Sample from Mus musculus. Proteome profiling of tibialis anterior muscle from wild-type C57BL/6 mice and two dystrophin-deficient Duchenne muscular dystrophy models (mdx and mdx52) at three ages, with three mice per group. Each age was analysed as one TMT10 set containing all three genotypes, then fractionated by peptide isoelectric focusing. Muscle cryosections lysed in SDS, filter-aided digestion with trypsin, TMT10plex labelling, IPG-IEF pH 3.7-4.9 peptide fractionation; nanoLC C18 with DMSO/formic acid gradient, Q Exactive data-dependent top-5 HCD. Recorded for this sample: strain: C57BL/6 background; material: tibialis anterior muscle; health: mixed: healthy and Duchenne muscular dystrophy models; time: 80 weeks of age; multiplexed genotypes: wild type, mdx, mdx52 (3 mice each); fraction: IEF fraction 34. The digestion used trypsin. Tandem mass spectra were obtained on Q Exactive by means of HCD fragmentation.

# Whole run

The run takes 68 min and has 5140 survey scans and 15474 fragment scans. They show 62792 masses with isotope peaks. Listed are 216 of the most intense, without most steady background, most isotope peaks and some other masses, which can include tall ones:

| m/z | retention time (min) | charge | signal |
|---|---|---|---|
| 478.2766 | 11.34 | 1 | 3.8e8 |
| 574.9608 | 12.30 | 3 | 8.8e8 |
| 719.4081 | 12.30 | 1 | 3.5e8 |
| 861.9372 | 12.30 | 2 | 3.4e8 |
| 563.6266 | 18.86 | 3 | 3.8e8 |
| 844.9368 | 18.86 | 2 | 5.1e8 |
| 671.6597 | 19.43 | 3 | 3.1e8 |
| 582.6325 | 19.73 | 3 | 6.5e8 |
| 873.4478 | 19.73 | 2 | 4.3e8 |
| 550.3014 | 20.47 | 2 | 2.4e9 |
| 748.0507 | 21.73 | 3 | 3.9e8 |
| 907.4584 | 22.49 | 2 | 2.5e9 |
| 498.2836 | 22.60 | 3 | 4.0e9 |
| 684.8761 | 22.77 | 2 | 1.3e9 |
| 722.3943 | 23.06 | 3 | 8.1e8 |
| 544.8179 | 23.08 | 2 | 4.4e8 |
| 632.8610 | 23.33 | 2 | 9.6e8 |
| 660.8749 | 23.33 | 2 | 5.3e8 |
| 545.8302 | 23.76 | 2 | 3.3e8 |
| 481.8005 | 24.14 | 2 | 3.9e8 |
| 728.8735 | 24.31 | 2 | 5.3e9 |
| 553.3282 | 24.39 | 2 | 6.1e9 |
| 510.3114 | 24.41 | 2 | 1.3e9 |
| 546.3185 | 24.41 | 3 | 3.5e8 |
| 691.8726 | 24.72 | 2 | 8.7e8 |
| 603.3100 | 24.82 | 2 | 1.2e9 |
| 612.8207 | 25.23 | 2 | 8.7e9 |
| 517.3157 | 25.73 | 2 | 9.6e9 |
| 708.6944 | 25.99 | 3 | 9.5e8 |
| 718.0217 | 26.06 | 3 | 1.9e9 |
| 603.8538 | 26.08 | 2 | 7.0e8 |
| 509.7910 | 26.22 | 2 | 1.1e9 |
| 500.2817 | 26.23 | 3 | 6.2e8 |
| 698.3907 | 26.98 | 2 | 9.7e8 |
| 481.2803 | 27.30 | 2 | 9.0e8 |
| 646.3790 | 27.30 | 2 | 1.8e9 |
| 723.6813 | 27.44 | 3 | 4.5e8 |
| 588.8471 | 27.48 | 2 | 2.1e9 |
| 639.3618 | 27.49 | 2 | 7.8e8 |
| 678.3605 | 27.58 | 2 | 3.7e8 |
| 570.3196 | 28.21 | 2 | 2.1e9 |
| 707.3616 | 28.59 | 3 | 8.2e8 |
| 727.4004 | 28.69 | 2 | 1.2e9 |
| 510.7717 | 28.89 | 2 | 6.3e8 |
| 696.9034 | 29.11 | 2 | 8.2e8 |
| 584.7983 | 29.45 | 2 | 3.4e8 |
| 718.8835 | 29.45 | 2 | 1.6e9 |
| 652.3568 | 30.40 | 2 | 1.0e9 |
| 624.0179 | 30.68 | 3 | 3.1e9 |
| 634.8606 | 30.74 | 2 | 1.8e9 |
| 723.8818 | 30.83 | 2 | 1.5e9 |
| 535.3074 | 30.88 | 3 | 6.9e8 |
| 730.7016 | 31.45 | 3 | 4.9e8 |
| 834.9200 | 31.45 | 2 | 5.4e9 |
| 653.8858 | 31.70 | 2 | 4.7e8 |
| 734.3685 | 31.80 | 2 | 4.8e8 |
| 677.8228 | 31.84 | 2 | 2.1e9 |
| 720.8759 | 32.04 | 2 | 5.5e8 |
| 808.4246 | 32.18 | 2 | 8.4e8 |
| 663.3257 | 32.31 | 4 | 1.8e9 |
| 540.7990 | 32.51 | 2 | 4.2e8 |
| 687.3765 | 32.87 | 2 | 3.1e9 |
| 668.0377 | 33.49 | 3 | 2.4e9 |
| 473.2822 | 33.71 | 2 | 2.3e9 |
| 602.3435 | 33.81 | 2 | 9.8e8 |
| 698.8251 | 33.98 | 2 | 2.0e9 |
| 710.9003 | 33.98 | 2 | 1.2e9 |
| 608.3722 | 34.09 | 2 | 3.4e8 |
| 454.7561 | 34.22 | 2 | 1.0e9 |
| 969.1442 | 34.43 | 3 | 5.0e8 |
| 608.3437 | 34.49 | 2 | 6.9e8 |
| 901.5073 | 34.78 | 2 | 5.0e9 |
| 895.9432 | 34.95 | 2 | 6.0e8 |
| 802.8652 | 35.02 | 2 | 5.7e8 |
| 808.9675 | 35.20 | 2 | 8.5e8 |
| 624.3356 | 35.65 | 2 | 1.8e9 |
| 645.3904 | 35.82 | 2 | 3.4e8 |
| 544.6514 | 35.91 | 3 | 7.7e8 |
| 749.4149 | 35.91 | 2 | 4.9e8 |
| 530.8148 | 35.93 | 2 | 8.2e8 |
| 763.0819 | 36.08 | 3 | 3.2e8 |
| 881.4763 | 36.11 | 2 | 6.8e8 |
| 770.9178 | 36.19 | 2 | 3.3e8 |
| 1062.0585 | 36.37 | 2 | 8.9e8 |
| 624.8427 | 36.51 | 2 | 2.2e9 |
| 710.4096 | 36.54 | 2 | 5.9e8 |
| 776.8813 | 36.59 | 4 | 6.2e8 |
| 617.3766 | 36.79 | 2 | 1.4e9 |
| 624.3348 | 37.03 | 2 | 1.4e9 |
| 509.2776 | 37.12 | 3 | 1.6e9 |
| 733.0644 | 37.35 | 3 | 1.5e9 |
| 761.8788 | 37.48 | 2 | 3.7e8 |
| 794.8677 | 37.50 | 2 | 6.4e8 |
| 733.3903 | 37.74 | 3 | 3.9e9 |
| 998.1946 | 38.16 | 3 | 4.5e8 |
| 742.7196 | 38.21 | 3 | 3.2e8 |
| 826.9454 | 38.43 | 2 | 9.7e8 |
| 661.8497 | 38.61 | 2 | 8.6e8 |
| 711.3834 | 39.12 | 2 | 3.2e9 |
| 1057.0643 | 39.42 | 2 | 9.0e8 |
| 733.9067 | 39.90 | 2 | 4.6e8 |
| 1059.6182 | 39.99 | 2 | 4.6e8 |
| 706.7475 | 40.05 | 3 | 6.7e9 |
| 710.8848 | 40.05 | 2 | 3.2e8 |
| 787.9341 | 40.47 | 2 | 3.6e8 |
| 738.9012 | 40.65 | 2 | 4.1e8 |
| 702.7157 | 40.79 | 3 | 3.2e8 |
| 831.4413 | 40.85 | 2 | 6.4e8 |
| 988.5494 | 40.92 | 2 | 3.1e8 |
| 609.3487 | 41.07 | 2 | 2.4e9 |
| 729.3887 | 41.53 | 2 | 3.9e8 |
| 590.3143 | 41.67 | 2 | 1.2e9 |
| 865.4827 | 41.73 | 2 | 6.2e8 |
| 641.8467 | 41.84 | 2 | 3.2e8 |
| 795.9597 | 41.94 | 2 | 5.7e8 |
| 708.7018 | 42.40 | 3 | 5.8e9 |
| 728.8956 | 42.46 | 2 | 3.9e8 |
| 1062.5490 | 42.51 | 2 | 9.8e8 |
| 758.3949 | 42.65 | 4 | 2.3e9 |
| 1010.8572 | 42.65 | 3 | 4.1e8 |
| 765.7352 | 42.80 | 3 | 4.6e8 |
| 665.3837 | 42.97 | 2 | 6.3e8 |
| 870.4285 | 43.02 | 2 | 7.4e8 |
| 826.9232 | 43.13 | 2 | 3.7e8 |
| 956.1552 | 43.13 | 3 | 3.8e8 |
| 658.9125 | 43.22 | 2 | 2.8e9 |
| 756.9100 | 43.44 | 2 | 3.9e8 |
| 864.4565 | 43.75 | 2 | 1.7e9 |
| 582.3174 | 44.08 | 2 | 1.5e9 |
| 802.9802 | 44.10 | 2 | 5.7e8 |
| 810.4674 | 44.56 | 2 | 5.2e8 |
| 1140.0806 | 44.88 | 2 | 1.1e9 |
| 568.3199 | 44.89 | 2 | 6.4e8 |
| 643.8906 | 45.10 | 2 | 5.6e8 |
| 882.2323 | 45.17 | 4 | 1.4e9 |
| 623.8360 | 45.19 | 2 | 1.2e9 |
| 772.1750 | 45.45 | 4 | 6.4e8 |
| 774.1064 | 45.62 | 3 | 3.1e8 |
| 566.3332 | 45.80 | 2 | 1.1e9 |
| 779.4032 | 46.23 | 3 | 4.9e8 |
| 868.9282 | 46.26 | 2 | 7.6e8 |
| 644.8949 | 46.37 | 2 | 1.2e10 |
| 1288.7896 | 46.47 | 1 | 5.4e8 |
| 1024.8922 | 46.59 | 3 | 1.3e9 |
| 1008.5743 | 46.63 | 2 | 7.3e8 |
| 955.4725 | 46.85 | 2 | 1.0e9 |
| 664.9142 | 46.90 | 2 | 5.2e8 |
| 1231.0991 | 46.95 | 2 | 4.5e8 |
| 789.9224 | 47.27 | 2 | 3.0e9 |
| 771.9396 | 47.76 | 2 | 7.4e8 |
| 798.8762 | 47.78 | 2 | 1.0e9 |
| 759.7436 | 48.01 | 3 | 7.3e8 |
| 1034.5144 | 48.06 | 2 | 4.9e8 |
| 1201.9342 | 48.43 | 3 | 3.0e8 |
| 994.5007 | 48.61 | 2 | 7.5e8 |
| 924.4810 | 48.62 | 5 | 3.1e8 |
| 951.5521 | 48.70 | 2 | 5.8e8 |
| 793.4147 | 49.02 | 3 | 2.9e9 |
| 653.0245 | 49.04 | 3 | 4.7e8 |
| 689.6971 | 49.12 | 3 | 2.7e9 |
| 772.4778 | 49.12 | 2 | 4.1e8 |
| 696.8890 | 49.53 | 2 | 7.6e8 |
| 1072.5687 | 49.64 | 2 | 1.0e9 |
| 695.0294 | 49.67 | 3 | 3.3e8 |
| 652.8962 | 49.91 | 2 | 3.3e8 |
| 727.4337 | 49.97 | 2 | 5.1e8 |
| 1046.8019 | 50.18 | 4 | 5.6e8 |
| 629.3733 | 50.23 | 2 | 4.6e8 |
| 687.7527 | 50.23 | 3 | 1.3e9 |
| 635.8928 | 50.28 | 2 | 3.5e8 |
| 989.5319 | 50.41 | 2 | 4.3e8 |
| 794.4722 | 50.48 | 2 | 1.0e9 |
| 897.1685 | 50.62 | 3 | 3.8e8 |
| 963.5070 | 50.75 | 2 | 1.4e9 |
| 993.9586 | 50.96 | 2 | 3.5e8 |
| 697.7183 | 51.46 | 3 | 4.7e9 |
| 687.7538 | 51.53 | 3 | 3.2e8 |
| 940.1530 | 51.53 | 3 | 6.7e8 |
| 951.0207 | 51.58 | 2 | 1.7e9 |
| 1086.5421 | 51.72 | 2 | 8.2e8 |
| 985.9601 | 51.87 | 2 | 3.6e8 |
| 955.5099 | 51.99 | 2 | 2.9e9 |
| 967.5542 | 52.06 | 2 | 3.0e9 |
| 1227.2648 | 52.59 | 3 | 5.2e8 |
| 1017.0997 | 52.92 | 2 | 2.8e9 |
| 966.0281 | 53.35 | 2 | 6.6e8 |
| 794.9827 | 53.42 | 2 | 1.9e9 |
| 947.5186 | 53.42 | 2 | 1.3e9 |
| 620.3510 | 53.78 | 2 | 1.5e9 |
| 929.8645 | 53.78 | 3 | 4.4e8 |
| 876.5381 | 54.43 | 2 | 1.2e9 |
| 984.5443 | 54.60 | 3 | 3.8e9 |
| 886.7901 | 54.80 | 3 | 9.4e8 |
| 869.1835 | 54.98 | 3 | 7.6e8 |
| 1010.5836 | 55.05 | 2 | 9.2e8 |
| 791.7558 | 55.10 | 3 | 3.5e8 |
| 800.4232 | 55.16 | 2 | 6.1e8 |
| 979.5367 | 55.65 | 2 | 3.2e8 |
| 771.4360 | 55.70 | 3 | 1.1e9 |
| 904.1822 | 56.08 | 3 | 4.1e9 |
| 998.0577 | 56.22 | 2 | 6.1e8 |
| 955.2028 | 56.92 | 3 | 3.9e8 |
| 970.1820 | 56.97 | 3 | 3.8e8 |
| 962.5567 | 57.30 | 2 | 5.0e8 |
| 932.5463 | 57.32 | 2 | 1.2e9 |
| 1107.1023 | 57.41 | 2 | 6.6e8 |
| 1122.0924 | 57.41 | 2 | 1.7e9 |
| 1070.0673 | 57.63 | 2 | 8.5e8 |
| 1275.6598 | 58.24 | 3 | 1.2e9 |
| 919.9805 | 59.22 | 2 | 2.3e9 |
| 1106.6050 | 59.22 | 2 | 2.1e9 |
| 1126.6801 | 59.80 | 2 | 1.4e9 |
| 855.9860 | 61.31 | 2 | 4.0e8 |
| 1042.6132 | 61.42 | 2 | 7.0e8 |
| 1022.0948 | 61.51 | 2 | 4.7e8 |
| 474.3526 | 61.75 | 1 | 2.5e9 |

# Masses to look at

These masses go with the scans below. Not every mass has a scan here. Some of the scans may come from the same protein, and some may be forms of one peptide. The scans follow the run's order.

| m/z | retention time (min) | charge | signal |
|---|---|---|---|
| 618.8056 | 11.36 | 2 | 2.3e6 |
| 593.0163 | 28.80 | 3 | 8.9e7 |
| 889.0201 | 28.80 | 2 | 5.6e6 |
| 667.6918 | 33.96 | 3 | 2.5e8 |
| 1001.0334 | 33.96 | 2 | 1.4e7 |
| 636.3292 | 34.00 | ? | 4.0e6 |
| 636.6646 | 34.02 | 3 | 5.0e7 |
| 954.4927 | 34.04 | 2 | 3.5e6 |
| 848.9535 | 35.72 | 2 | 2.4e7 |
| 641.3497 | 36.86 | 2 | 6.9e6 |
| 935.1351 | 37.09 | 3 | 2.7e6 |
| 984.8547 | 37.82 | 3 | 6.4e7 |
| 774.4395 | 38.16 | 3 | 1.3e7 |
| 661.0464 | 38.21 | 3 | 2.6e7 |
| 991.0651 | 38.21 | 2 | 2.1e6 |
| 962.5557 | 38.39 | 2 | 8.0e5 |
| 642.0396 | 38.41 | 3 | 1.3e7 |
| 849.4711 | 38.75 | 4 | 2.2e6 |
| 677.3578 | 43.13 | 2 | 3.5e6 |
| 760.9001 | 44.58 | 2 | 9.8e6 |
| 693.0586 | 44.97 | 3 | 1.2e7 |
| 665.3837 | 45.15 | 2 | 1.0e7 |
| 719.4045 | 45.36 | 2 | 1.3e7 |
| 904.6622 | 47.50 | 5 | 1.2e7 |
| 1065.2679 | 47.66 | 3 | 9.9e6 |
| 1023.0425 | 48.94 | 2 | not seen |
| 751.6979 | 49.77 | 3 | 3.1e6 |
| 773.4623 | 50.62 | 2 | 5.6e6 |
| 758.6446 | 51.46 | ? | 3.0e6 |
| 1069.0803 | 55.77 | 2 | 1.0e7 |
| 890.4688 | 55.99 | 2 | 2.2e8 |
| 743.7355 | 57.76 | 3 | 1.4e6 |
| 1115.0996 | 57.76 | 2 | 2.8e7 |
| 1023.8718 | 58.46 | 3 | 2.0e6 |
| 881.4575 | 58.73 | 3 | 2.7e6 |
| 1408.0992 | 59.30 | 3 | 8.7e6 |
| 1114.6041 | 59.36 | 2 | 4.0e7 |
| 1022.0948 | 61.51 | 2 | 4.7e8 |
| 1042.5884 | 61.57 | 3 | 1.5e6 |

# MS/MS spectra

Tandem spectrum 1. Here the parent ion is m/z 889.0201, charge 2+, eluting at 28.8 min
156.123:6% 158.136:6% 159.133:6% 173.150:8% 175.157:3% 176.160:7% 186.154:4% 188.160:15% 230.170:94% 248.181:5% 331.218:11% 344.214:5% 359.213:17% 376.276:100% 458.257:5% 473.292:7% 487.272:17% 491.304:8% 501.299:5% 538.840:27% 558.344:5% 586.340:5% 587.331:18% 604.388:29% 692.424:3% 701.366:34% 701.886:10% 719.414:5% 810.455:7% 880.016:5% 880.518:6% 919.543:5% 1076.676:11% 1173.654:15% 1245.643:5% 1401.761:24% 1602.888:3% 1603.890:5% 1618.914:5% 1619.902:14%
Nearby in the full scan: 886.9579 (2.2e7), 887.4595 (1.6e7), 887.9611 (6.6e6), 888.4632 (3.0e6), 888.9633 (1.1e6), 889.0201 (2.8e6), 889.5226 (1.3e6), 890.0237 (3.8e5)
Candidate: (+229.16)-EQVDK(+229.16)DLDK(+229.16) [0.99]
Source protein: Exopolyphosphatase PRUNE1 (Prune1, Q8BIW1)
Assignments: 376.276: y1, 230.170: intact tag, 701.366: b4, 604.388: y3, 538.840: y5^2+, 1401.761: b8, 587.331: b6^2+, 487.272: b2, 359.213: b1, 1173.654: b6, 1076.676: y5, 331.218: a1, 491.304: y2, 473.292: y2-H2O, 880.518: precursor-H2O^2+ iso1, 719.414: y4, 586.340: b3, 880.016: precursor-H2O^2+, 558.344: a3

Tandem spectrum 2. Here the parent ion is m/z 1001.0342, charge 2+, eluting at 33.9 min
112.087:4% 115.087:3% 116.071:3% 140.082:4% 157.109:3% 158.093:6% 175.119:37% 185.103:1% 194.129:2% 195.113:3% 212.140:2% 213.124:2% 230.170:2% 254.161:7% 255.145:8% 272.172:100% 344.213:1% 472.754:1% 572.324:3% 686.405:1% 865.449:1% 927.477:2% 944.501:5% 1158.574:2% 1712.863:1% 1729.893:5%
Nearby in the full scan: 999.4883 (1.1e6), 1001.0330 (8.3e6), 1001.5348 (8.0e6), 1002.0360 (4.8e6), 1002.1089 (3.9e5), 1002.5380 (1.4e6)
Candidate: (+229.16)-NIDRTDLQTITNDPR [0.90]
Source protein: Collagen alpha-3(VI) chain (Col6a3, E9PWQ3)
Assignments: 272.172: y2, 175.119: y1, 255.145: y2-NH3, 254.161: y2-H2O, 158.093: y1-NH3, 1729.893: b13, 944.501: b6, 112.087: imm. R-NH3, 157.109: y1-H2O, 572.324: b3, 230.170: intact tag, 927.477: b6-NH3, 1712.863: b13-NH3, 344.213: b1, 865.449: b13^2+

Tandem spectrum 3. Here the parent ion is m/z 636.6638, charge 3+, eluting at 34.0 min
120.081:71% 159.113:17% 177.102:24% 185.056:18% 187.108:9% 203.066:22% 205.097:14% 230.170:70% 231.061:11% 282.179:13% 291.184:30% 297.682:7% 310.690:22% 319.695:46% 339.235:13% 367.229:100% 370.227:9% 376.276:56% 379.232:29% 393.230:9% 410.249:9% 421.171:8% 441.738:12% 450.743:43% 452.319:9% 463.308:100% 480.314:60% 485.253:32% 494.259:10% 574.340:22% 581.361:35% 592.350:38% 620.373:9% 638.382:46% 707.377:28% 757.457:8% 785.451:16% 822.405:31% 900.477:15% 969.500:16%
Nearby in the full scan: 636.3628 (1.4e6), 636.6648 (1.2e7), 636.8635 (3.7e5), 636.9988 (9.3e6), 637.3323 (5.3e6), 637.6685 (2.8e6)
Candidate: (+229.16)-HITGFDSVDDESK(+229.16) [0.99]
Source protein: AMP deaminase 1 (Ampd1, Q3V1D3)
Assignments: 367.229: b1, 463.308: y2, 120.081: imm. F, 230.170: intact tag, 480.314: b2, 376.276: y1, 638.382: b4, 319.695: b4^2+, 450.743: b6^2+, 592.350: y3, 581.361: b3, 485.253: b7-H2O^2+, 822.405: y5, 291.184: b3^2+, 707.377: y4, 177.102: internal GF-CO, 203.066: internal DS, 310.690: b4-H2O^2+, 574.340: y3-H2O, 185.056: internal DS-H2O, 159.113: internal SV-CO, 785.451: b5, 969.500: b7-H2O, 900.477: b6, 205.097: internal GF, 339.235: a1, 282.179: b3-H2O^2+, 441.738: b6-H2O^2+, 231.061: internal DD, 494.259: b7^2+, 452.319: a2, 620.373: b4-H2O, 393.230: b5^2+, 187.108: internal SV, 757.457: a5, 421.171: internal TGFD

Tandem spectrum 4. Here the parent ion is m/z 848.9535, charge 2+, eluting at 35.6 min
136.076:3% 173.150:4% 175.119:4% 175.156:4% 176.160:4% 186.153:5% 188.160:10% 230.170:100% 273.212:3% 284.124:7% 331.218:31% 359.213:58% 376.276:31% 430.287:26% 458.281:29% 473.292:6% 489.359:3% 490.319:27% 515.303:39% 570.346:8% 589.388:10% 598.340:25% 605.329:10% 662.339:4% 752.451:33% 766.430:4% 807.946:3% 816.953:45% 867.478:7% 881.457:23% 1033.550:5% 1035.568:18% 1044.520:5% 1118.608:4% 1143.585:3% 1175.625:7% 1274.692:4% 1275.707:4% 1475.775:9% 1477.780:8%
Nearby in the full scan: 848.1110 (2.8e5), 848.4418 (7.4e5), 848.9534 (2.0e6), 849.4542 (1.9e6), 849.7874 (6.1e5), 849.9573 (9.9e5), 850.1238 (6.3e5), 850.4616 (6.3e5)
Candidate: (+229.16)-EVGM(+15.99)PADYVNK(+229.16) [0.99]
Source protein: Cullin-5 (Cul5, Q9D5V5)
Assignments: 230.170: intact tag, 359.213: b1, 816.953: precursor-CH4SO^2+, 515.303: b3, 752.451: y4, 376.276: y1, 331.218: a1, 458.281: b2, 490.319: y2, 430.287: a2, 598.340: b4-CH4SO, 881.457: b7-CH4SO, 1035.568: y7, 589.388: y3, 1175.625: y9-CH4SO, 284.124: internal PAD, 867.478: y5, 473.292: y2-NH3, 1044.520: b8-CH4SO, 1118.608: y8-CH4SO, 1274.692: y10-CH4SO, 766.430: b6-CH4SO, 662.339: b4, 136.076: imm. Y, 1143.585: b9-CH4SO

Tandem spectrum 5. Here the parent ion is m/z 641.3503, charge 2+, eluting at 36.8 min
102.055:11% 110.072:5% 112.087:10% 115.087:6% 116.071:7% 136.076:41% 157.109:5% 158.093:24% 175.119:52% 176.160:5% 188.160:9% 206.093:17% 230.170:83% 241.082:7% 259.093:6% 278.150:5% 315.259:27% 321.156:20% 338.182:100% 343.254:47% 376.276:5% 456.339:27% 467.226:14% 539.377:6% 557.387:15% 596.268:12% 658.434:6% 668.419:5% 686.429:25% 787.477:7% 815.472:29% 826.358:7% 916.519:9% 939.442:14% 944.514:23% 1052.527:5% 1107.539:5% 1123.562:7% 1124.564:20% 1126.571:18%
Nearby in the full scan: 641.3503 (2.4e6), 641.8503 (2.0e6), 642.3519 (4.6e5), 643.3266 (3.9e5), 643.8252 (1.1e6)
Candidate: (+229.16)-LLTEEEYR [0.99]
Source protein: Nuclear envelope integral membrane protein 1 (Nemp1, Q6ZQE4)
Assignments: 338.182: y2, 230.170: intact tag, 175.119: y1, 343.254: b1, 136.076: imm. Y, 815.472: b5, 456.339: b2, 315.259: a1, 686.429: b4, 158.093: y1-NH3, 944.514: b6, 321.156: y2-NH3, 557.387: b3, 939.442: y7, 467.226: y3, 596.268: y4, 102.055: imm. E, 112.087: imm. R-NH3, 916.519: a6, 787.477: a5, 241.082: internal EE-H2O, 826.358: y6, 539.377: b3-H2O, 658.434: a4, 259.093: internal EE, 668.419: b4-H2O, 157.109: y1-H2O

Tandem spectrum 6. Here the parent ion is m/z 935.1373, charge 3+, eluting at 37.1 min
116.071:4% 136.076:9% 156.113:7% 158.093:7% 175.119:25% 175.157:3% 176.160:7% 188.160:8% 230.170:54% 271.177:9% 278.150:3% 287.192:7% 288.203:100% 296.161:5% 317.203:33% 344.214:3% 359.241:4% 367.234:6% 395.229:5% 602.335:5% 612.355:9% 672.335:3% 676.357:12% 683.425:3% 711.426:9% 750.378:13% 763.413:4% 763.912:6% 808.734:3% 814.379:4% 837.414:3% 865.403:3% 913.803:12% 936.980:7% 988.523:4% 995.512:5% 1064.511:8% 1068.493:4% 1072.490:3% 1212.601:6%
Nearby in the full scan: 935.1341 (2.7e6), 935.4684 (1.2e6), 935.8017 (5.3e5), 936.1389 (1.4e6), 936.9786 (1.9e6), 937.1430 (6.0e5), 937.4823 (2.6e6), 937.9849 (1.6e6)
Candidate: (+229.16)-SPPTVYNSPTDK(+229.16)EDYM(+15.99)TDLR [0.90]
Source protein: Transmembrane protein 209 (Tmem209, Q8BRG8)
Assignments: 288.203: y2, 230.170: intact tag, 317.203: b1, 175.119: y1, 750.378: y6-CH4SO, 913.803: precursor-CH4SO^3+, 612.355: b4, 271.177: y2-NH3, 136.076: imm. Y, 711.426: b5, 158.093: y1-NH3, 395.229: internal PPTV, 995.512: b14^2+, 602.335: internal DK(+229.16)E, 296.161: internal PPT, 814.379: y6, 988.523: b7, 278.150: internal PPT-H2O, 865.403: y7-CH4SO, 672.335: internal PPTVYN, 683.425: a5

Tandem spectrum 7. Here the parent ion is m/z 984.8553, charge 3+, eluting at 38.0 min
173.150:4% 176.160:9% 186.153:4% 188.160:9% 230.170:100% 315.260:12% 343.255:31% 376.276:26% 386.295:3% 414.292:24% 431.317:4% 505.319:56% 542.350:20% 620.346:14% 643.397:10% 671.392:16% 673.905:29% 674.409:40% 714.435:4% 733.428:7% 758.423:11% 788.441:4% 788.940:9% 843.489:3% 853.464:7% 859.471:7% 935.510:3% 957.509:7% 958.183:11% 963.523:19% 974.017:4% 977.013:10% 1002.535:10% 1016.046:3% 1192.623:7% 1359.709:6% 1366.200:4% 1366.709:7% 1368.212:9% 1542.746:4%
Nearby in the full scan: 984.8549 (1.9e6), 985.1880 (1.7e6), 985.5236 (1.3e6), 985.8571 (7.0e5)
Candidate: unassigned

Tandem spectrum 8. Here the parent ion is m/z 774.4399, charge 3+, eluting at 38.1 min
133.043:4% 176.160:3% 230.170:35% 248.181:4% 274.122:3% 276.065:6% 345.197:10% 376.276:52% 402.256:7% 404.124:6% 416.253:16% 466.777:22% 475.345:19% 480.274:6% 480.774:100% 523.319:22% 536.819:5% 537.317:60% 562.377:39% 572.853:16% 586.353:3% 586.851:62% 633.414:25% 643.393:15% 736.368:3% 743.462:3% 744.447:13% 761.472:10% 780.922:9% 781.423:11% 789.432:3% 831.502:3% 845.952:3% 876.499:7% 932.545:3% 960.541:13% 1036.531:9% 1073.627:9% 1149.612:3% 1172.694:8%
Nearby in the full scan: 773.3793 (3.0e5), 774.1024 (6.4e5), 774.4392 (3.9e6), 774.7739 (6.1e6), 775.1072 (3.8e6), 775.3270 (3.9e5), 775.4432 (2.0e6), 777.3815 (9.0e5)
Candidate: (+229.16)-DK(+229.16)EEIVIC(+57.02)DQASVK(+229.16) [0.99]
Source protein: Ubiquilin-4 (Ubqln4, Q99NB8)
Assignments: 480.774: b4^2+, 586.851: b6^2+, 537.317: b5^2+, 376.276: y1, 562.377: y3, 230.170: intact tag, 633.414: y4, 475.345: y2, 416.253: b3^2+, 643.393: b7^2+, 960.541: b4, 744.447: y5-NH3, 781.423: b9^2+ iso1, 761.472: y5, 345.197: b1, 780.922: b9^2+, 1073.627: b5, 1036.531: y7, 1172.694: b6, 876.499: y6, 276.065: internal C(+57.02)D, 404.124: internal C(+57.02)DQ, 133.043: imm. C(cam), 1149.612: y8, 831.502: b3, 274.122: internal IC(+57.02), 932.545: a4, 743.462: y5-H2O

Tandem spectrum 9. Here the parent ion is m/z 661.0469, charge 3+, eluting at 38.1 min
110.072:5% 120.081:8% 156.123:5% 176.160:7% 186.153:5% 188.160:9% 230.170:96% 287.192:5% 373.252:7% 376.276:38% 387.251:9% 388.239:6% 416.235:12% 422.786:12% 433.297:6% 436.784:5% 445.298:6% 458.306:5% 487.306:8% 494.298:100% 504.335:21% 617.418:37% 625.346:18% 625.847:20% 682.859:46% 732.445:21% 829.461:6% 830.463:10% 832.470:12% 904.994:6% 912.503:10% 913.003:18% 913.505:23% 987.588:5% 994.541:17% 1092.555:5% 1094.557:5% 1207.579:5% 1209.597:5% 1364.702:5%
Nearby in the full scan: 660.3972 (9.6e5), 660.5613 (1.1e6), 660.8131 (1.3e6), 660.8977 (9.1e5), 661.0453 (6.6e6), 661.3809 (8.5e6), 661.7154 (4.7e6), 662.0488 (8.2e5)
Candidate: (+229.16)-GEK(+229.16)VDFDDIQK(+229.16) [0.99]
Source protein: Troponin T, fast skeletal muscle (Tnnt3, Q9QZ47)
Assignments: 494.298: b5^2+, 230.170: intact tag, 682.859: b8^2+, 376.276: y1, 617.418: y3, 504.335: y2, 732.445: y4, 625.847: b7^2+ iso1, 625.346: b7^2+, 994.541: y6, 416.235: b2, 387.251: b3^2+, 487.306: y2-NH3, 120.081: imm. F, 388.239: a2, 829.461: y5-H2O, 1364.702: b8, 987.588: b5, 287.192: b1, 436.784: b4^2+

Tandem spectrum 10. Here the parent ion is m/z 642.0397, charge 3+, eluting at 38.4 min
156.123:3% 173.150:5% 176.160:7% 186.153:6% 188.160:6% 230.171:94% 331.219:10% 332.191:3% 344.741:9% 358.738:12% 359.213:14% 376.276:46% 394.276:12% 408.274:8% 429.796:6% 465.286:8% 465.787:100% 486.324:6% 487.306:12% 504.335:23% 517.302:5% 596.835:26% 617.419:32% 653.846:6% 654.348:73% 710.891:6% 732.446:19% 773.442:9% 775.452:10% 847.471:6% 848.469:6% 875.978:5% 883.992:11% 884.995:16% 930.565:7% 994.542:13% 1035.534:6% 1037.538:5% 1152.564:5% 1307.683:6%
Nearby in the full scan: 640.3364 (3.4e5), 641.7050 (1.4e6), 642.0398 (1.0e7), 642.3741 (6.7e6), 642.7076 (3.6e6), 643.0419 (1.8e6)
Against scan 9, this peptide measures about 57.02 Da lighter. The peaks in common include that scan's y1, y2, y3, y4 and y6. Moved by the same mass, divided by the ion's charge: scan 9's b2 to 359.213 (b1 here), b3^2+ to 358.738 (b2^2+ here), b4^2+ to 408.274 (b3^2+ here), b5 to 930.565 (b4 here), b5^2+ to 465.787 (b4^2+ here).
Candidate: (+229.16)-EK(+229.16)VDFDDIQK(+229.16) [0.99]
Source protein: Troponin T, fast skeletal muscle (Tnnt3, Q9QZ47)
Assignments: 465.787: b4^2+, 230.171: intact tag, 654.348: b7^2+, 376.276: y1, 617.419: y3, 596.835: b6^2+, 504.335: y2, 732.446: y4, 359.213: b1, 994.542: y6, 487.306: y2-NH3, 358.738: b2^2+, 331.219: a1, 408.274: b3^2+, 930.565: b4, 1307.683: b7, 848.469: y5 iso1, 486.324: y2-H2O, 710.891: b8^2+, 847.471: y5

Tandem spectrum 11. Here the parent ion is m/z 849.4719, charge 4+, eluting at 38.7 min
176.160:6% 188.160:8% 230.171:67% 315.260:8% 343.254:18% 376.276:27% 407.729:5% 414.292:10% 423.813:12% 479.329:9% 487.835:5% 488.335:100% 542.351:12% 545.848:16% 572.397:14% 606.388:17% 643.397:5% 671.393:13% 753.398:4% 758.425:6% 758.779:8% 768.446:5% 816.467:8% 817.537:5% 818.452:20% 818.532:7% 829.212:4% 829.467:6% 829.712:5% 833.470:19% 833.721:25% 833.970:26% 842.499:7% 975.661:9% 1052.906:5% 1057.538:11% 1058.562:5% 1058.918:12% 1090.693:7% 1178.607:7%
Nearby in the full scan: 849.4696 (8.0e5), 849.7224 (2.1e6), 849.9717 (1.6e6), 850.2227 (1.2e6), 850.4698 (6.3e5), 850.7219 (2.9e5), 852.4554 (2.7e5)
Candidate: (+229.16)-LAQESTM(+15.99)DVENDK(+229.16)QQLDEK(+229.16)LK(+229.16) [0.99]
Source protein: Myosin-1 (Myh1, Q5SX40)
Assignments: 488.335: y4^2+, 230.171: intact tag, 376.276: y1, 833.970: precursor-CH4SO^4+ iso2, 833.721: precursor-CH4SO^4+ iso1, 833.470: precursor-CH4SO^4+, 343.254: b1, 606.388: y9^3+, 545.848: y5^2+, 671.393: b4, 423.813: y3^2+, 542.351: b3, 1057.538: b8-CH4SO, 414.292: b2, 975.661: y4, 479.329: y4-H2O^2+, 758.779: y13^3+, 315.260: a1, 1090.693: y5, 758.425: b5, 643.397: a4

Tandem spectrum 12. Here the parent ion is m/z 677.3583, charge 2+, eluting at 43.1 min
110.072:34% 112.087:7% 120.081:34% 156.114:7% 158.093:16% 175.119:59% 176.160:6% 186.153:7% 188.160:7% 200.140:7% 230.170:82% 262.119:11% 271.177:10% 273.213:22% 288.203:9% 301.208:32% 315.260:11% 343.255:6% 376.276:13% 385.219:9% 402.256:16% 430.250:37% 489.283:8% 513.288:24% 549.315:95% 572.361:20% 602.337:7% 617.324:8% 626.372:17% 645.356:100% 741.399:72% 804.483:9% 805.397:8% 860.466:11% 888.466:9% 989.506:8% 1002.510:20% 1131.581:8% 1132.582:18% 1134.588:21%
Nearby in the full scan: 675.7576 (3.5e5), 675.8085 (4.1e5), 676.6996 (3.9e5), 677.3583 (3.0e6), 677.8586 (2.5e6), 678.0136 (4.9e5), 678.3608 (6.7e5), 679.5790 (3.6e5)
Candidate: (+229.16)-AEM(+15.99)IDFNIR [0.99]
Source protein: Junctional adhesion molecule B (Jam2, Q9JI59)
Assignments: 645.356: precursor-CH4SO^2+, 549.315: y4, 230.170: intact tag, 741.399: b5-CH4SO, 175.119: y1, 430.250: b2, 120.081: imm. F, 301.208: b1, 513.288: b3-CH4SO, 273.213: a1, 1002.510: b7-CH4SO, 626.372: b4-CH4SO, 158.093: y1-NH3, 402.256: a2, 860.466: y7-CH4SO, 271.177: y2-NH3, 888.466: b6-CH4SO, 288.203: y2, 385.219: y3-NH3, 989.506: y8-CH4SO, 805.397: b5, 112.087: imm. R-NH3

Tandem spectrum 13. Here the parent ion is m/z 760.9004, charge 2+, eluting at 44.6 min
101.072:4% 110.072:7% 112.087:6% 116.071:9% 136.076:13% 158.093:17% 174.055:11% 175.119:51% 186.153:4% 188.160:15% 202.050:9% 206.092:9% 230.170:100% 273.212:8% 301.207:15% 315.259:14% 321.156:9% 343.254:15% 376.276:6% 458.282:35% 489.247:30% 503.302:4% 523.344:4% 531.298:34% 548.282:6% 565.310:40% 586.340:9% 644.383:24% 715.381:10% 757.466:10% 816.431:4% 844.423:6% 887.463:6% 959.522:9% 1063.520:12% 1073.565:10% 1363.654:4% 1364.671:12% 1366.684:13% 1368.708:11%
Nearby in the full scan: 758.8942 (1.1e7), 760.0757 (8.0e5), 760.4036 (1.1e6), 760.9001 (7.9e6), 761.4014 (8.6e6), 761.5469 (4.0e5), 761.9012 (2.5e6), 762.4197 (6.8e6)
Candidate: (+229.16)-LDQETAQW(+31.99)LR [0.85] or none of these [0.15]
Source protein: Phosphopentomutase (Pgm2, Q7TSV4)
Assignments: 230.170: intact tag, 175.119: y1, 458.282: b2, 489.247: y3-NH3, 158.093: y1-NH3, 343.254: b1, 315.259: a1, 1063.520: y8, 715.381: b4, 586.340: b3, 887.463: b6, 112.087: imm. R-NH3, 816.431: b5, 101.072: imm. Q

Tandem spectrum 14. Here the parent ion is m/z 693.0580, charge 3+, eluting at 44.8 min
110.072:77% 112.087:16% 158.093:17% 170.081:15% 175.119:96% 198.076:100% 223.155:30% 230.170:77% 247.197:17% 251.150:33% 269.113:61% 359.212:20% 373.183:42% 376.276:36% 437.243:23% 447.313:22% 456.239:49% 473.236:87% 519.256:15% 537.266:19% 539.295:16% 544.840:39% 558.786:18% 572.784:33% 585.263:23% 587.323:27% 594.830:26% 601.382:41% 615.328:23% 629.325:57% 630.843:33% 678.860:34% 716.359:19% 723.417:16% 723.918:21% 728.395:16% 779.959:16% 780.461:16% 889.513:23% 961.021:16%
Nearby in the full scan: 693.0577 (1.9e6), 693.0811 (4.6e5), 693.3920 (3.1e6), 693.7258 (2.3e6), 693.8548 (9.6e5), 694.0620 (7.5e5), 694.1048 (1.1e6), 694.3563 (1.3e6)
Candidate: (+229.16)-Q(+0.98)LDEK(+229.16)DSLVSQLSR [0.65] or none of these [0.35]
Source protein: Myosin-1 (Myh1, Q5SX40), if the peptide is right
Assignments: 175.119: y1, 230.170: intact tag, 587.323: b3, 594.830: b6^2+, 889.513: y8, 359.212: b1, 716.359: b4, 158.093: y1-NH3, 112.087: imm. R-NH3

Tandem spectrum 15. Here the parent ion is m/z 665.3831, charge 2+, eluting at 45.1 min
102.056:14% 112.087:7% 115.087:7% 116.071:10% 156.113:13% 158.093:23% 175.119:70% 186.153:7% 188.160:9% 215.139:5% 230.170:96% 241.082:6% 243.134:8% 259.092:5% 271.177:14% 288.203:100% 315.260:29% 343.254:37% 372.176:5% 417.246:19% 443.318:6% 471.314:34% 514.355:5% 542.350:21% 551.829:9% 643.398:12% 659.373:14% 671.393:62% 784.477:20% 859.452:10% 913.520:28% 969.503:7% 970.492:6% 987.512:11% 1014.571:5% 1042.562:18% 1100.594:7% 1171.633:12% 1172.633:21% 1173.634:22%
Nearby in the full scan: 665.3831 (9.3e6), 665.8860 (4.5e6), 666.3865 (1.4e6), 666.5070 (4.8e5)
Candidate: (+229.16)-LQAEIEELR [0.50] or (+229.16)-LQAELEELR [0.50]
Source protein: Myosin-1 (Myh1, Q5SX40) (or a close relative)
Assignments (best match): 288.203: y2, 230.170: intact tag, 175.119: y1, 671.393: b4, 343.254: b1, 471.314: b2, 315.260: a1, 913.520: b6, 158.093: y1-NH3, 542.350: b3, 784.477: b5, 417.246: y3, 1042.562: b7, 659.373: y5, 102.056: imm. E, 271.177: y2-NH3, 643.398: a4, 987.512: y8, 859.452: y7, 243.134: internal EI, 969.503: y8-H2O, 112.087: imm. R-NH3, 970.492: y8-NH3, 443.318: a2, 241.082: internal EE-H2O, 215.139: internal EI-CO, 514.355: a3, 372.176: internal EIE, 1014.571: a7, 259.092: internal EE

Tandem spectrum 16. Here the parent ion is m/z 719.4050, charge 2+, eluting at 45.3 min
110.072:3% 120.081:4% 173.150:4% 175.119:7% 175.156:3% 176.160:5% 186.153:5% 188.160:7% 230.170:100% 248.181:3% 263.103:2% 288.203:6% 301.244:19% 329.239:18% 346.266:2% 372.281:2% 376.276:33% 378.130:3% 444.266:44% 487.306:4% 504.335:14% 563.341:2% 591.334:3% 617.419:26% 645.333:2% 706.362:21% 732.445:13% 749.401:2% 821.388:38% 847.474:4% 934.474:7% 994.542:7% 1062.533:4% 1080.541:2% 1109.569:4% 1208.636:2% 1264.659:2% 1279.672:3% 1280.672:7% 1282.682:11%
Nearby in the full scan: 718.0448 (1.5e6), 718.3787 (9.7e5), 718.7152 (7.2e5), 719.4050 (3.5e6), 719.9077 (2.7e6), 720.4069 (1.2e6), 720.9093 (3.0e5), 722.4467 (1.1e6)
Relative to scan 10, the neutral mass is about 486.30 Da lighter. Recurring here: that scan's y1, y2, y3, y4, y5 and y6. Moved by the same mass: that scan's b4 to 444.266 (b2 here), b7 to 821.388 (b5 here).
Candidate: (+229.16)-VDFDDIQK(+229.16) [0.99]
Source protein: Troponin T, fast skeletal muscle (Tnnt3, Q9QZ47)
Assignments: 230.170: intact tag, 444.266: b2, 821.388: b5, 376.276: y1, 617.419: y3, 706.362: b4, 301.244: a1, 329.239: b1, 504.335: y2, 732.445: y4, 994.542: y6, 934.474: b6, 487.306: y2-NH3, 1109.569: y7, 120.081: imm. F, 1062.533: b7, 847.474: y5, 591.334: b3, 378.130: internal DFD, 263.103: internal DF, 563.341: a3

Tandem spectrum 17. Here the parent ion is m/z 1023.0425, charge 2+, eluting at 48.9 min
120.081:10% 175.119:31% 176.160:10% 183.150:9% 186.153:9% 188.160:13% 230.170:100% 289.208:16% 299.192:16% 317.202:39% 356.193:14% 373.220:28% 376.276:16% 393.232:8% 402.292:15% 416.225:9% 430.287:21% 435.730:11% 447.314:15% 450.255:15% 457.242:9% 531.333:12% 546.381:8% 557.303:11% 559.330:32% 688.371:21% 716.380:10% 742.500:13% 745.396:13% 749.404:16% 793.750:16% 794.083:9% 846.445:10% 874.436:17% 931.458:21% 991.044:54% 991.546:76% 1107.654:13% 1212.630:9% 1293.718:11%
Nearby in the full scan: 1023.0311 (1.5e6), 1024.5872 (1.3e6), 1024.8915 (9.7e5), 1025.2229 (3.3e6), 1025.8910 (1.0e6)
Candidate: (+229.16)-SLEEGEGPIAVIM(+15.99)TPTR [0.99]
Source protein: Probable ATP-dependent RNA helicase DDX46 (Ddx46, Q569Z5)
Assignments: 230.170: intact tag, 991.546: precursor-CH4SO^2+ iso1, 991.044: precursor-CH4SO^2+, 317.202: b1, 559.330: b3, 175.119: y1, 373.220: y3, 688.371: b4, 430.287: b2, 931.458: b7, 874.436: b6, 289.208: a1, 402.292: a2, 356.193: y3-NH3, 1107.654: y11-CH4SO, 745.396: b5, 531.333: a3, 557.303: y5-CH4SO, 1293.718: y13-CH4SO, 846.445: a6, 716.380: y6-H2O, 457.242: y4-NH3, 1212.630: b10

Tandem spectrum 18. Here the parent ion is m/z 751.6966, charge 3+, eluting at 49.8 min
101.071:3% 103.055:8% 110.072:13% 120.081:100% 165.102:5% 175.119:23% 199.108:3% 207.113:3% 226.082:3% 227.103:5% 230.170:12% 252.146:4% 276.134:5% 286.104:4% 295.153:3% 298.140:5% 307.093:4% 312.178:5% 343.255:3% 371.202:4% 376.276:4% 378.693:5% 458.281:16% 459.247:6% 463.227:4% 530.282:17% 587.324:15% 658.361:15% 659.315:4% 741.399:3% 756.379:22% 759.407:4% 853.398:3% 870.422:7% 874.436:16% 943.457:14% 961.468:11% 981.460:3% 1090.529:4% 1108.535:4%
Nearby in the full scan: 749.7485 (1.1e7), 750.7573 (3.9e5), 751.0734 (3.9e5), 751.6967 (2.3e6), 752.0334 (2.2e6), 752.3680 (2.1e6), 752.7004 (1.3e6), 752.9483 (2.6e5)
Candidate: (+229.16)-LDEATDSFFQNPEAFHR [0.99]
Source protein: DCN1-like protein 2 (Dcun1d2, Q8BZJ7)
Assignments: 120.081: imm. F, 175.119: y1, 756.379: y6, 530.282: y4, 458.281: b2, 874.436: b6, 587.324: b3, 658.361: b4, 943.457: b7-H2O, 110.072: imm. H, 230.170: intact tag, 961.468: b7, 870.422: y7, 459.247: y3, 276.134: internal FQ, 312.178: y2, 298.140: internal PEA, 378.693: y6^2+, 227.103: internal PE, 759.407: b5, 1108.535: b8, 1090.529: b8-H2O, 199.108: internal PE-CO, 343.255: b1, 101.071: imm. Q, 295.153: y2-NH3, 853.398: y7-NH3, 981.460: y8-NH3, 741.399: b5-H2O

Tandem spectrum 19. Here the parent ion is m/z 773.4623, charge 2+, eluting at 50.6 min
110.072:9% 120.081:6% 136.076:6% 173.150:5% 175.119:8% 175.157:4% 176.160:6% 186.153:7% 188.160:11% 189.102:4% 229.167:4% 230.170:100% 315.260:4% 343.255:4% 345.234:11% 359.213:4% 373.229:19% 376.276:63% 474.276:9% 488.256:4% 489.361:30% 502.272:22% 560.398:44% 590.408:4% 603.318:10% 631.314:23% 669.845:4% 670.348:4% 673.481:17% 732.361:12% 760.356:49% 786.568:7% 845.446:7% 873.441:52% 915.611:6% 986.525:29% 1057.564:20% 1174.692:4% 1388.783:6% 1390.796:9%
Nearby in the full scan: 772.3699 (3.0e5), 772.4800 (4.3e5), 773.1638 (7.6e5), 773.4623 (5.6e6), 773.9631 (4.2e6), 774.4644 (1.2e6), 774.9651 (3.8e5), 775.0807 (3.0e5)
Candidate: (+229.16)-E(+14.02)EEELIALK(+229.16) [0.65] or (+229.16)-EE(+14.02)EELIALK(+229.16) [0.20] or (+229.16)-EEE(+14.02)ELIALK(+229.16) [0.05]
Source protein: Troponin T, fast skeletal muscle (Tnnt3, Q9QZ47) (or a close relative)
Assignments (best match): 230.170: intact tag, 376.276: y1, 873.441: b5, 760.356: b4, 560.398: y3, 489.361: y2, 986.525: b6, 631.314: b3, 502.272: b2, 1057.564: b7, 373.229: b1, 673.481: y4, 732.361: a4, 345.234: a1, 603.318: a3, 474.276: a2, 845.446: a5, 786.568: y5, 915.611: y6

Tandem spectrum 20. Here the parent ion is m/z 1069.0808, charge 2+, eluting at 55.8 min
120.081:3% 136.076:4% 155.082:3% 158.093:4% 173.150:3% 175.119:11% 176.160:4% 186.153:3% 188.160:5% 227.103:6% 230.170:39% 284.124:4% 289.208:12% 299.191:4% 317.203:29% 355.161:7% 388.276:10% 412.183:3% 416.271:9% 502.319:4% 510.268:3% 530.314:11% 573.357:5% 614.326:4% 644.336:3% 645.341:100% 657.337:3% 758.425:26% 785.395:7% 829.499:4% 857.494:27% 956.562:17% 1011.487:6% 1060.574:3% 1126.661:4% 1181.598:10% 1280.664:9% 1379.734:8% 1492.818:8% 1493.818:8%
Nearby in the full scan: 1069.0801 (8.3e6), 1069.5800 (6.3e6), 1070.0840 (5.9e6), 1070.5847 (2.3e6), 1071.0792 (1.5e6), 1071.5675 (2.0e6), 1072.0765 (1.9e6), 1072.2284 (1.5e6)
Candidate: (+229.16)-SVNDIVVLGPEQFYATR [0.99]
Source protein: Serum paraoxonase/lactonase 3 (Pon3, Q62087)
Assignments: 645.341: b4, 230.170: intact tag, 317.203: b1, 857.494: b6, 758.425: b5, 956.562: b7, 289.208: a1, 175.119: y1, 530.314: b3, 388.276: a2, 1181.598: y10, 416.271: b2, 1280.664: y11, 1493.818: y13 iso1, 1492.818: y13, 1379.734: y12, 785.395: y6, 355.161: internal PEQ, 1011.487: y8, 227.103: internal PE, 502.319: a3, 1126.661: b9, 158.093: y1-NH3, 284.124: internal GPE, 136.076: imm. Y, 829.499: a6, 657.337: y5, 1060.574: precursor-NH3^2+, 120.081: imm. F, 412.183: internal GPEQ, 510.268: y4, 155.082: internal GP

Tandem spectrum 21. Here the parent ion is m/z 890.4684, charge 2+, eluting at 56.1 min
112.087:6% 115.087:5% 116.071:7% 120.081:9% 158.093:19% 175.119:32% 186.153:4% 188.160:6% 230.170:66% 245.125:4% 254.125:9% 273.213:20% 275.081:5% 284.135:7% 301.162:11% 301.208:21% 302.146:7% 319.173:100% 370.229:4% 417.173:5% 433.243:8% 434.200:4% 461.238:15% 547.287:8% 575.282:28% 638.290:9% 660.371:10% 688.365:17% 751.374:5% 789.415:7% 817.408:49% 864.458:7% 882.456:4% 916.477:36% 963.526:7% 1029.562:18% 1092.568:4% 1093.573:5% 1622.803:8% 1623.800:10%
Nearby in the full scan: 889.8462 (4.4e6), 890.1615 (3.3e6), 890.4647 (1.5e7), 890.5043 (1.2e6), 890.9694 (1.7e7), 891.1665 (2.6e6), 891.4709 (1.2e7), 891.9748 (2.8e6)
Candidate: (+229.16)-AC(+57.02)NLEVILGFDGSR [0.99]
Source protein: Collagen alpha-3(VI) chain (Col6a3, E9PWQ3)
Assignments: 319.173: y3, 230.170: intact tag, 817.408: b5, 916.477: b6, 175.119: y1, 575.282: b3, 301.208: b1, 273.213: a1, 158.093: y1-NH3, 1029.562: b7, 688.365: b4, 461.238: b2, 301.162: y3-H2O, 660.371: a4, 120.081: imm. F, 638.290: y6, 433.243: a2, 547.287: a3, 302.146: y3-NH3, 789.415: a5, 963.526: y9, 864.458: y8, 112.087: imm. R-NH3, 751.374: y7, 417.173: y4-NH3, 1093.573: y10 iso1, 275.081: internal C(+57.02)N, 1092.568: y10, 434.200: y4, 245.125: y2-NH3

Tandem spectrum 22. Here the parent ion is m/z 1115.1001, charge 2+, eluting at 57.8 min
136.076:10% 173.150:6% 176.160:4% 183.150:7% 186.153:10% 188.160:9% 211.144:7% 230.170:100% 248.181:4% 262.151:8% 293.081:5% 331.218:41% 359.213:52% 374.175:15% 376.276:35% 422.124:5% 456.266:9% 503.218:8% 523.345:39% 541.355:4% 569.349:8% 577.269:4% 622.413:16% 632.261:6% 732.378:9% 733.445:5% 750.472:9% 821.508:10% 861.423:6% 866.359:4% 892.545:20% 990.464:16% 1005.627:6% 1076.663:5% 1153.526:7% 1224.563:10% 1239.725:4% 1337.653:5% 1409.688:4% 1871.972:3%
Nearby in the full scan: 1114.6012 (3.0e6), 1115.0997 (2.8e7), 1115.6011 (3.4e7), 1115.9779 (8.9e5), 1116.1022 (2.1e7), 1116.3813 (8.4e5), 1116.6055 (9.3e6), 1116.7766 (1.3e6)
Candidate: (+229.16)-EPLM(+31.99)EEYAIAAQVFK(+229.16) [0.90]
Source protein: AMP deaminase 1 (Ampd1, Q3V1D3)
Assignments: 230.170: intact tag, 359.213: b1, 331.218: a1, 523.345: y2, 376.276: y1, 892.545: y6, 990.464: b6, 622.413: y3, 374.175: internal PLM(+31.99), 821.508: y5, 1224.563: b8, 136.076: imm. Y, 750.472: y4, 732.378: b4, 456.266: b2, 503.218: internal PLM(+31.99)E, 569.349: b3, 211.144: internal PL, 183.150: internal PL-CO, 1153.526: b7, 861.423: b5, 632.261: internal PLM(+31.99)EE, 1005.627: y7, 293.081: internal M(+31.99)E, 422.124: internal M(+31.99)EE, 1337.653: b9, 733.445: y4-NH3, 1076.663: y8, 541.355: a3, 1239.725: y9

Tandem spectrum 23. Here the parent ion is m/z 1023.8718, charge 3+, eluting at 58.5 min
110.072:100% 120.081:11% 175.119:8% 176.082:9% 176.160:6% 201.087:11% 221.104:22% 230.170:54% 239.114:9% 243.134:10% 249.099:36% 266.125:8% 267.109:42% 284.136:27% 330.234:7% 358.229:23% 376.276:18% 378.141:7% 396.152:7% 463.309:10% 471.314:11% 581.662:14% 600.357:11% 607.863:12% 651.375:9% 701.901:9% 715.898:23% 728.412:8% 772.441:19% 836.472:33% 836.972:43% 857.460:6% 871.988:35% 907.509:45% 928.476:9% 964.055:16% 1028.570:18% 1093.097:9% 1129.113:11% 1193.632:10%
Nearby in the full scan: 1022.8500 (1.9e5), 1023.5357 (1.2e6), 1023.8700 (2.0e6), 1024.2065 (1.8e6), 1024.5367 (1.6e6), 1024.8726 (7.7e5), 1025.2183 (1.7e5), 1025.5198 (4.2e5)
Candidate: (+229.16)-QIEQEK(+229.16)SELQAALEEAEASLEHE [0.90]
Source protein: Myosin-1 (Myh1, Q5SX40)
Assignments: 110.072: imm. H, 230.170: intact tag, 907.509: b12^2+, 836.972: b10^2+ iso1, 267.109: y2-H2O, 871.988: b11^2+, 836.472: b10^2+, 358.229: b1, 715.898: b8^2+, 772.441: b9^2+, 1028.570: b14^2+, 964.055: b13^2+, 607.863: b6^2+, 600.357: b3, 201.087: internal EA, 471.314: b2, 243.134: internal IE, 651.375: b7^2+, 1093.097: b15^2+, 728.412: b4, 396.152: y3-H2O, 330.234: a1, 857.460: b5

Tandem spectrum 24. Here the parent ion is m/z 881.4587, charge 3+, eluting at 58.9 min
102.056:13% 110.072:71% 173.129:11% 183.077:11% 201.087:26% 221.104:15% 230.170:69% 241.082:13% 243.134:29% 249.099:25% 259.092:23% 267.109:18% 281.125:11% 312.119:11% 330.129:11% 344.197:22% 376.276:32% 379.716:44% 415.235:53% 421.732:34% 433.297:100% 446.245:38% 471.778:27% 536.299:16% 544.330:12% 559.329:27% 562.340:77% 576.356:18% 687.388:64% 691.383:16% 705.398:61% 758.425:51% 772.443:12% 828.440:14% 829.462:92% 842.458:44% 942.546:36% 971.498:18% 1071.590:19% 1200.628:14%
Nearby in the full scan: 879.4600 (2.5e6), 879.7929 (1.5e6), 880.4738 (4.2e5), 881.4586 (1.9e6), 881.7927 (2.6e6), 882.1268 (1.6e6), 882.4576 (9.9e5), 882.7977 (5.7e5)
Candidate: (+229.16)-SELQAALEEAEASLEHE(+14.02)EGK(+229.16) [0.80] or none of these [0.20]
Source protein: Myosin-1 (Myh1, Q5SX40), if the peptide is right
Assignments: 433.297: y2, 829.462: b6, 562.340: y3, 110.072: imm. H, 230.170: intact tag, 687.388: b4, 705.398: y4, 758.425: b5, 842.458: y5, 446.245: b2, 942.546: b7, 421.732: y5^2+, 376.276: y1, 243.134: internal EL, 559.329: b3, 201.087: internal EA, 249.099: internal EH-H2O, 259.092: internal EE, 344.197: y4-H2O^2+, 1071.590: b8, 267.109: internal EH, 971.498: y6, 1200.628: b9, 102.056: imm. E, 241.082: internal EE-H2O, 544.330: y3-H2O, 312.119: internal EEA-H2O, 183.077: internal EA-H2O, 330.129: internal EEA, 281.125: internal HE(+14.02)

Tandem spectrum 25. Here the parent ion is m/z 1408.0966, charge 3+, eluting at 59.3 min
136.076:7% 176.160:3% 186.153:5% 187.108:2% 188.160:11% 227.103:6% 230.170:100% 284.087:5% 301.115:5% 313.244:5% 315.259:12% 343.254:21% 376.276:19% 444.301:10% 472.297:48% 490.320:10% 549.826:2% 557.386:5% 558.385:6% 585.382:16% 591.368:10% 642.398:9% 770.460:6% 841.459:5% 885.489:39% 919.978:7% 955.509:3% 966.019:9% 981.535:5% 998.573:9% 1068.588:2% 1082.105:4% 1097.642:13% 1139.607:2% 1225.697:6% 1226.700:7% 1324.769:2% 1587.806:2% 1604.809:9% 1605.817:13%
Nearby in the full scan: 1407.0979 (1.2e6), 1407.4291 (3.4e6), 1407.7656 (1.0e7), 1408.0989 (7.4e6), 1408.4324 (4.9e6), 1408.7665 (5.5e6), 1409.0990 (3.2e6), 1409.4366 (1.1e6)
Candidate: (+229.16)-LEIGQDLVQVSVAQYADTVK(+229.16)PEFYLNSYTNK(+229.16) via the M+2 peak [0.80] or (+229.16)-LEIGQDLVQVSVAQ(+0.98)YADTVK(+229.16)PEFYLNSYTNK(+229.16) via the M+1 peak [0.20]
Source protein: Collagen alpha-3(VI) chain (Col6a3, E9PWQ3)
Assignments (best match): 230.170: intact tag, 472.297: b2, 885.489: b6, 343.254: b1, 376.276: y1, 585.382: b3, 1097.642: b8, 1605.817: y11 iso1, 315.259: a1, 444.301: a2, 591.368: y3, 490.320: y2, 1604.809: y11, 998.573: b7, 642.398: b4, 136.076: imm. Y, 1226.700: b9 iso1, 770.460: b5, 1225.697: b9, 558.385: internal TVK(+229.16), 227.103: internal PE, 557.386: a3, 841.459: y5, 301.115: internal GQD, 981.535: y12^2+, 955.509: y6, 1587.806: y11-NH3, 187.108: internal VS, 1324.769: b10, 1068.588: y7

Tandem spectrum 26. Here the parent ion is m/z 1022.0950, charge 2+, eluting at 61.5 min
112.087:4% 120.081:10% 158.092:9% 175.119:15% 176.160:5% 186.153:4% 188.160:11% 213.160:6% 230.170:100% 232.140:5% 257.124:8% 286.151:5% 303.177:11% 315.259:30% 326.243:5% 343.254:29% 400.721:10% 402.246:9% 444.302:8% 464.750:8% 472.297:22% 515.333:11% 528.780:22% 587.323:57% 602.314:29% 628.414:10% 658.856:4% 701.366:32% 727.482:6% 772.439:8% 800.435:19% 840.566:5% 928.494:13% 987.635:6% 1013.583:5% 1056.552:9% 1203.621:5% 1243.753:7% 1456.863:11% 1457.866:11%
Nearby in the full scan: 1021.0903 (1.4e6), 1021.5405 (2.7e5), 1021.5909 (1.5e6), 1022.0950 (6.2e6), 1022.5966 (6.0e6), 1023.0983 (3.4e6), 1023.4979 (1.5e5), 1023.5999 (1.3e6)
Candidate: (+229.16)-IEDNVQQFLVLLVAGR [0.99]
Source protein: Collagen alpha-3(VI) chain (Col6a3, E9PWQ3)
Assignments: 230.170: intact tag, 587.323: b3, 701.366: b4, 315.259: a1, 343.254: b1, 472.297: b2, 800.435: b5, 175.119: y1, 928.494: b6, 1457.866: y13 iso1, 1456.863: y13, 515.333: y5, 303.177: y3, 628.414: y6, 120.081: imm. F, 402.246: y4, 1056.552: b7, 158.092: y1-NH3, 444.302: a2, 257.124: internal QQ, 772.439: a5, 1243.753: y11, 213.160: internal LV, 987.635: y9, 727.482: y7, 1203.621: b8, 840.566: y8, 1013.583: precursor-NH3^2+, 232.140: y2, 326.243: internal LVL, 286.151: y3-NH3, 112.087: imm. R-NH3

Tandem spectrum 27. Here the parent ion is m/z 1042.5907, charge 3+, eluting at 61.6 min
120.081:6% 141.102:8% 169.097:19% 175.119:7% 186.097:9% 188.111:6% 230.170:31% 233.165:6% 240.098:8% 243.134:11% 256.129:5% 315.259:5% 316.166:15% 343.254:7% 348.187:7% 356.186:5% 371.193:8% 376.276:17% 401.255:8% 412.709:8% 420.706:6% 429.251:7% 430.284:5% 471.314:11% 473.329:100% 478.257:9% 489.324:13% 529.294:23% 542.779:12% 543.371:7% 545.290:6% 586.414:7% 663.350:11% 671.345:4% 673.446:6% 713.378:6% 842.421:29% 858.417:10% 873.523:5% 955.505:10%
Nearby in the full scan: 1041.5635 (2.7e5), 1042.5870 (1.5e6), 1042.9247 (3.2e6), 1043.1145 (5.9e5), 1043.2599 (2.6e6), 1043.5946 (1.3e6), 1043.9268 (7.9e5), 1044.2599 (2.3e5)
Candidate: (+229.16)-NANPSELEQIVLSP(+15.99)AFILAAESLPK(+229.16) [0.35] or none of these [0.65]
Source protein: Collagen alpha-3(VI) chain (Col6a3, E9PWQ3), if the peptide is right
Assignments: 473.329: y2, 230.170: intact tag, 842.421: b6, 529.294: b3, 376.276: y1, 243.134: internal EL, 955.505: b7, 371.193: internal LEQ, 586.414: y3, 673.446: y4, 713.378: b5, 120.081: imm. F, 873.523: y6

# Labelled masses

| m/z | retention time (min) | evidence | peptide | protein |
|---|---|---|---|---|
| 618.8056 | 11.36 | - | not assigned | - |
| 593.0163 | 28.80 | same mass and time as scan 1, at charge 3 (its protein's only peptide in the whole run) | (+229.16)-EQVDK(+229.16)DLDK(+229.16) | Prune1 (rests on one peptide) |
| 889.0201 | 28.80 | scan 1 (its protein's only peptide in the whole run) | (+229.16)-EQVDK(+229.16)DLDK(+229.16) | Prune1 (rests on one peptide) |
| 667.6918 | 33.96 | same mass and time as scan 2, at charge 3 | (+229.16)-NIDRTDLQTITNDPR | Col6a3 |
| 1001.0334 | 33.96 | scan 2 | (+229.16)-NIDRTDLQTITNDPR | Col6a3 |
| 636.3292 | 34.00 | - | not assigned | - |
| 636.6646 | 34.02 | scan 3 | (+229.16)-HITGFDSVDDESK(+229.16) | Ampd1 |
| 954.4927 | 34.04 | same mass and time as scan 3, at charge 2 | (+229.16)-HITGFDSVDDESK(+229.16) | Ampd1 |
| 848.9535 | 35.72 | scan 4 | (+229.16)-EVGM(+15.99)PADYVNK(+229.16) | Cul5 |
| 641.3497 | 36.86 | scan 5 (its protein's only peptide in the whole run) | (+229.16)-LLTEEEYR | Nemp1 (rests on one peptide) |
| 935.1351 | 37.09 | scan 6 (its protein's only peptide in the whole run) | (+229.16)-SPPTVYNSPTDK(+229.16)EDYM(+15.99)TDLR | Tmem209 (rests on one peptide) |
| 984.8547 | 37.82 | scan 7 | not assigned | - |
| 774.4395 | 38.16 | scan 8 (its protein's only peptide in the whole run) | (+229.16)-DK(+229.16)EEIVIC(+57.02)DQASVK(+229.16) | Ubqln4 (rests on one peptide) |
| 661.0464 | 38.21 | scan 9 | (+229.16)-GEK(+229.16)VDFDDIQK(+229.16) | Tnnt3 |
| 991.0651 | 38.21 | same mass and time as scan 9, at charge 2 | (+229.16)-GEK(+229.16)VDFDDIQK(+229.16) | Tnnt3 |
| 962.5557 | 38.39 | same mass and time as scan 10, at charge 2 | (+229.16)-EK(+229.16)VDFDDIQK(+229.16) | Tnnt3 |
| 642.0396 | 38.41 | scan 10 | (+229.16)-EK(+229.16)VDFDDIQK(+229.16) | Tnnt3 |
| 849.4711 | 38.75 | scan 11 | (+229.16)-LAQESTM(+15.99)DVENDK(+229.16)QQLDEK(+229.16)LK(+229.16) | Myh1 |
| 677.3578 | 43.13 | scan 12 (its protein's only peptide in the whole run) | (+229.16)-AEM(+15.99)IDFNIR | Jam2 (rests on one peptide) |
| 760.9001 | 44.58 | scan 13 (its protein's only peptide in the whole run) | (+229.16)-LDQETAQW(+31.99)LR | Pgm2 (rests on one peptide) |
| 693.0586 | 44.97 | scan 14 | (+229.16)-Q(+0.98)LDEK(+229.16)DSLVSQLSR (uncertain) | Myh1, if the peptide is right |
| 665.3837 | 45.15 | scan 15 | (+229.16)-LQAEIEELR (I or L uncertain) | Myh1 (or a close relative) |
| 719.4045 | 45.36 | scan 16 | (+229.16)-VDFDDIQK(+229.16) | Tnnt3 |
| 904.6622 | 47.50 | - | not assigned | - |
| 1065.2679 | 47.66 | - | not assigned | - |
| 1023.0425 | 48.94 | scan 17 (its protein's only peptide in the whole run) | (+229.16)-SLEEGEGPIAVIM(+15.99)TPTR | Ddx46 (rests on one peptide) |
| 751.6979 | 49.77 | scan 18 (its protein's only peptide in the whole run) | (+229.16)-LDEATDSFFQNPEAFHR | Dcun1d2 (rests on one peptide) |
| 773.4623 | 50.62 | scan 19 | (+229.16)-E(+14.02)EEELIALK(+229.16) (site uncertain) | Tnnt3 (or a close relative) |
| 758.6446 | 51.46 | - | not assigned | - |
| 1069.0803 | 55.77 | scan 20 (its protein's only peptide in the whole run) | (+229.16)-SVNDIVVLGPEQFYATR | Pon3 (rests on one peptide) |
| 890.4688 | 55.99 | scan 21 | (+229.16)-AC(+57.02)NLEVILGFDGSR | Col6a3 |
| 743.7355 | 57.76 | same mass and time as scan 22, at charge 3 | (+229.16)-EPLM(+31.99)EEYAIAAQVFK(+229.16) | Ampd1 |
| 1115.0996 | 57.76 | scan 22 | (+229.16)-EPLM(+31.99)EEYAIAAQVFK(+229.16) | Ampd1 |
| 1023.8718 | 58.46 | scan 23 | (+229.16)-QIEQEK(+229.16)SELQAALEEAEASLEHE | Myh1 |
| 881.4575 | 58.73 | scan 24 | (+229.16)-SELQAALEEAEASLEHE(+14.02)EGK(+229.16) (uncertain) | Myh1, if the peptide is right |
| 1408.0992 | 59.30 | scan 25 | (+229.16)-LEIGQDLVQVSVAQYADTVK(+229.16)PEFYLNSYTNK(+229.16) via the M+2 peak (uncertain) | Col6a3 |
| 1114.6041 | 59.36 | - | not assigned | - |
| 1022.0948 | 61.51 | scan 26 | (+229.16)-IEDNVQQFLVLLVAGR | Col6a3 |
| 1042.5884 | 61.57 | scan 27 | (+229.16)-NANPSELEQIVLSP(+15.99)AFILAAESLPK(+229.16) (only a guess) | Col6a3, if the peptide is right |

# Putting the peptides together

- Scans 2, 21, 25 and 26: 4 peptides of Collagen alpha-3(VI) chain (Col6a3, E9PWQ3). These scans cover residues 474-504, 935-950, 1574-1588 and 1831-1844 of its 3284 residues. Scan 27 may belong here too.
- Scans 3 and 22: 2 peptides of AMP deaminase 1 (Ampd1, Q3V1D3). These scans cover residues 503-515 and 657-671 of its 745 residues.
- Scans 9, 10, 16 and 19: 4 peptides of Troponin T, fast skeletal muscle (Tnnt3, Q9QZ47). These scans cover residues 65-75 and 99-107 of its 272 residues. 1 of the peptides could also come from a close relative.
- Scans 11, 15 and 23: 3 peptides of Myosin-1 (Myh1, Q5SX40). These scans cover residues 1068-1088, 1539-1561 and 1688-1696 of its 1942 residues. 1 of the peptides could also come from a close relative. Scans 14 and 24 may belong here too.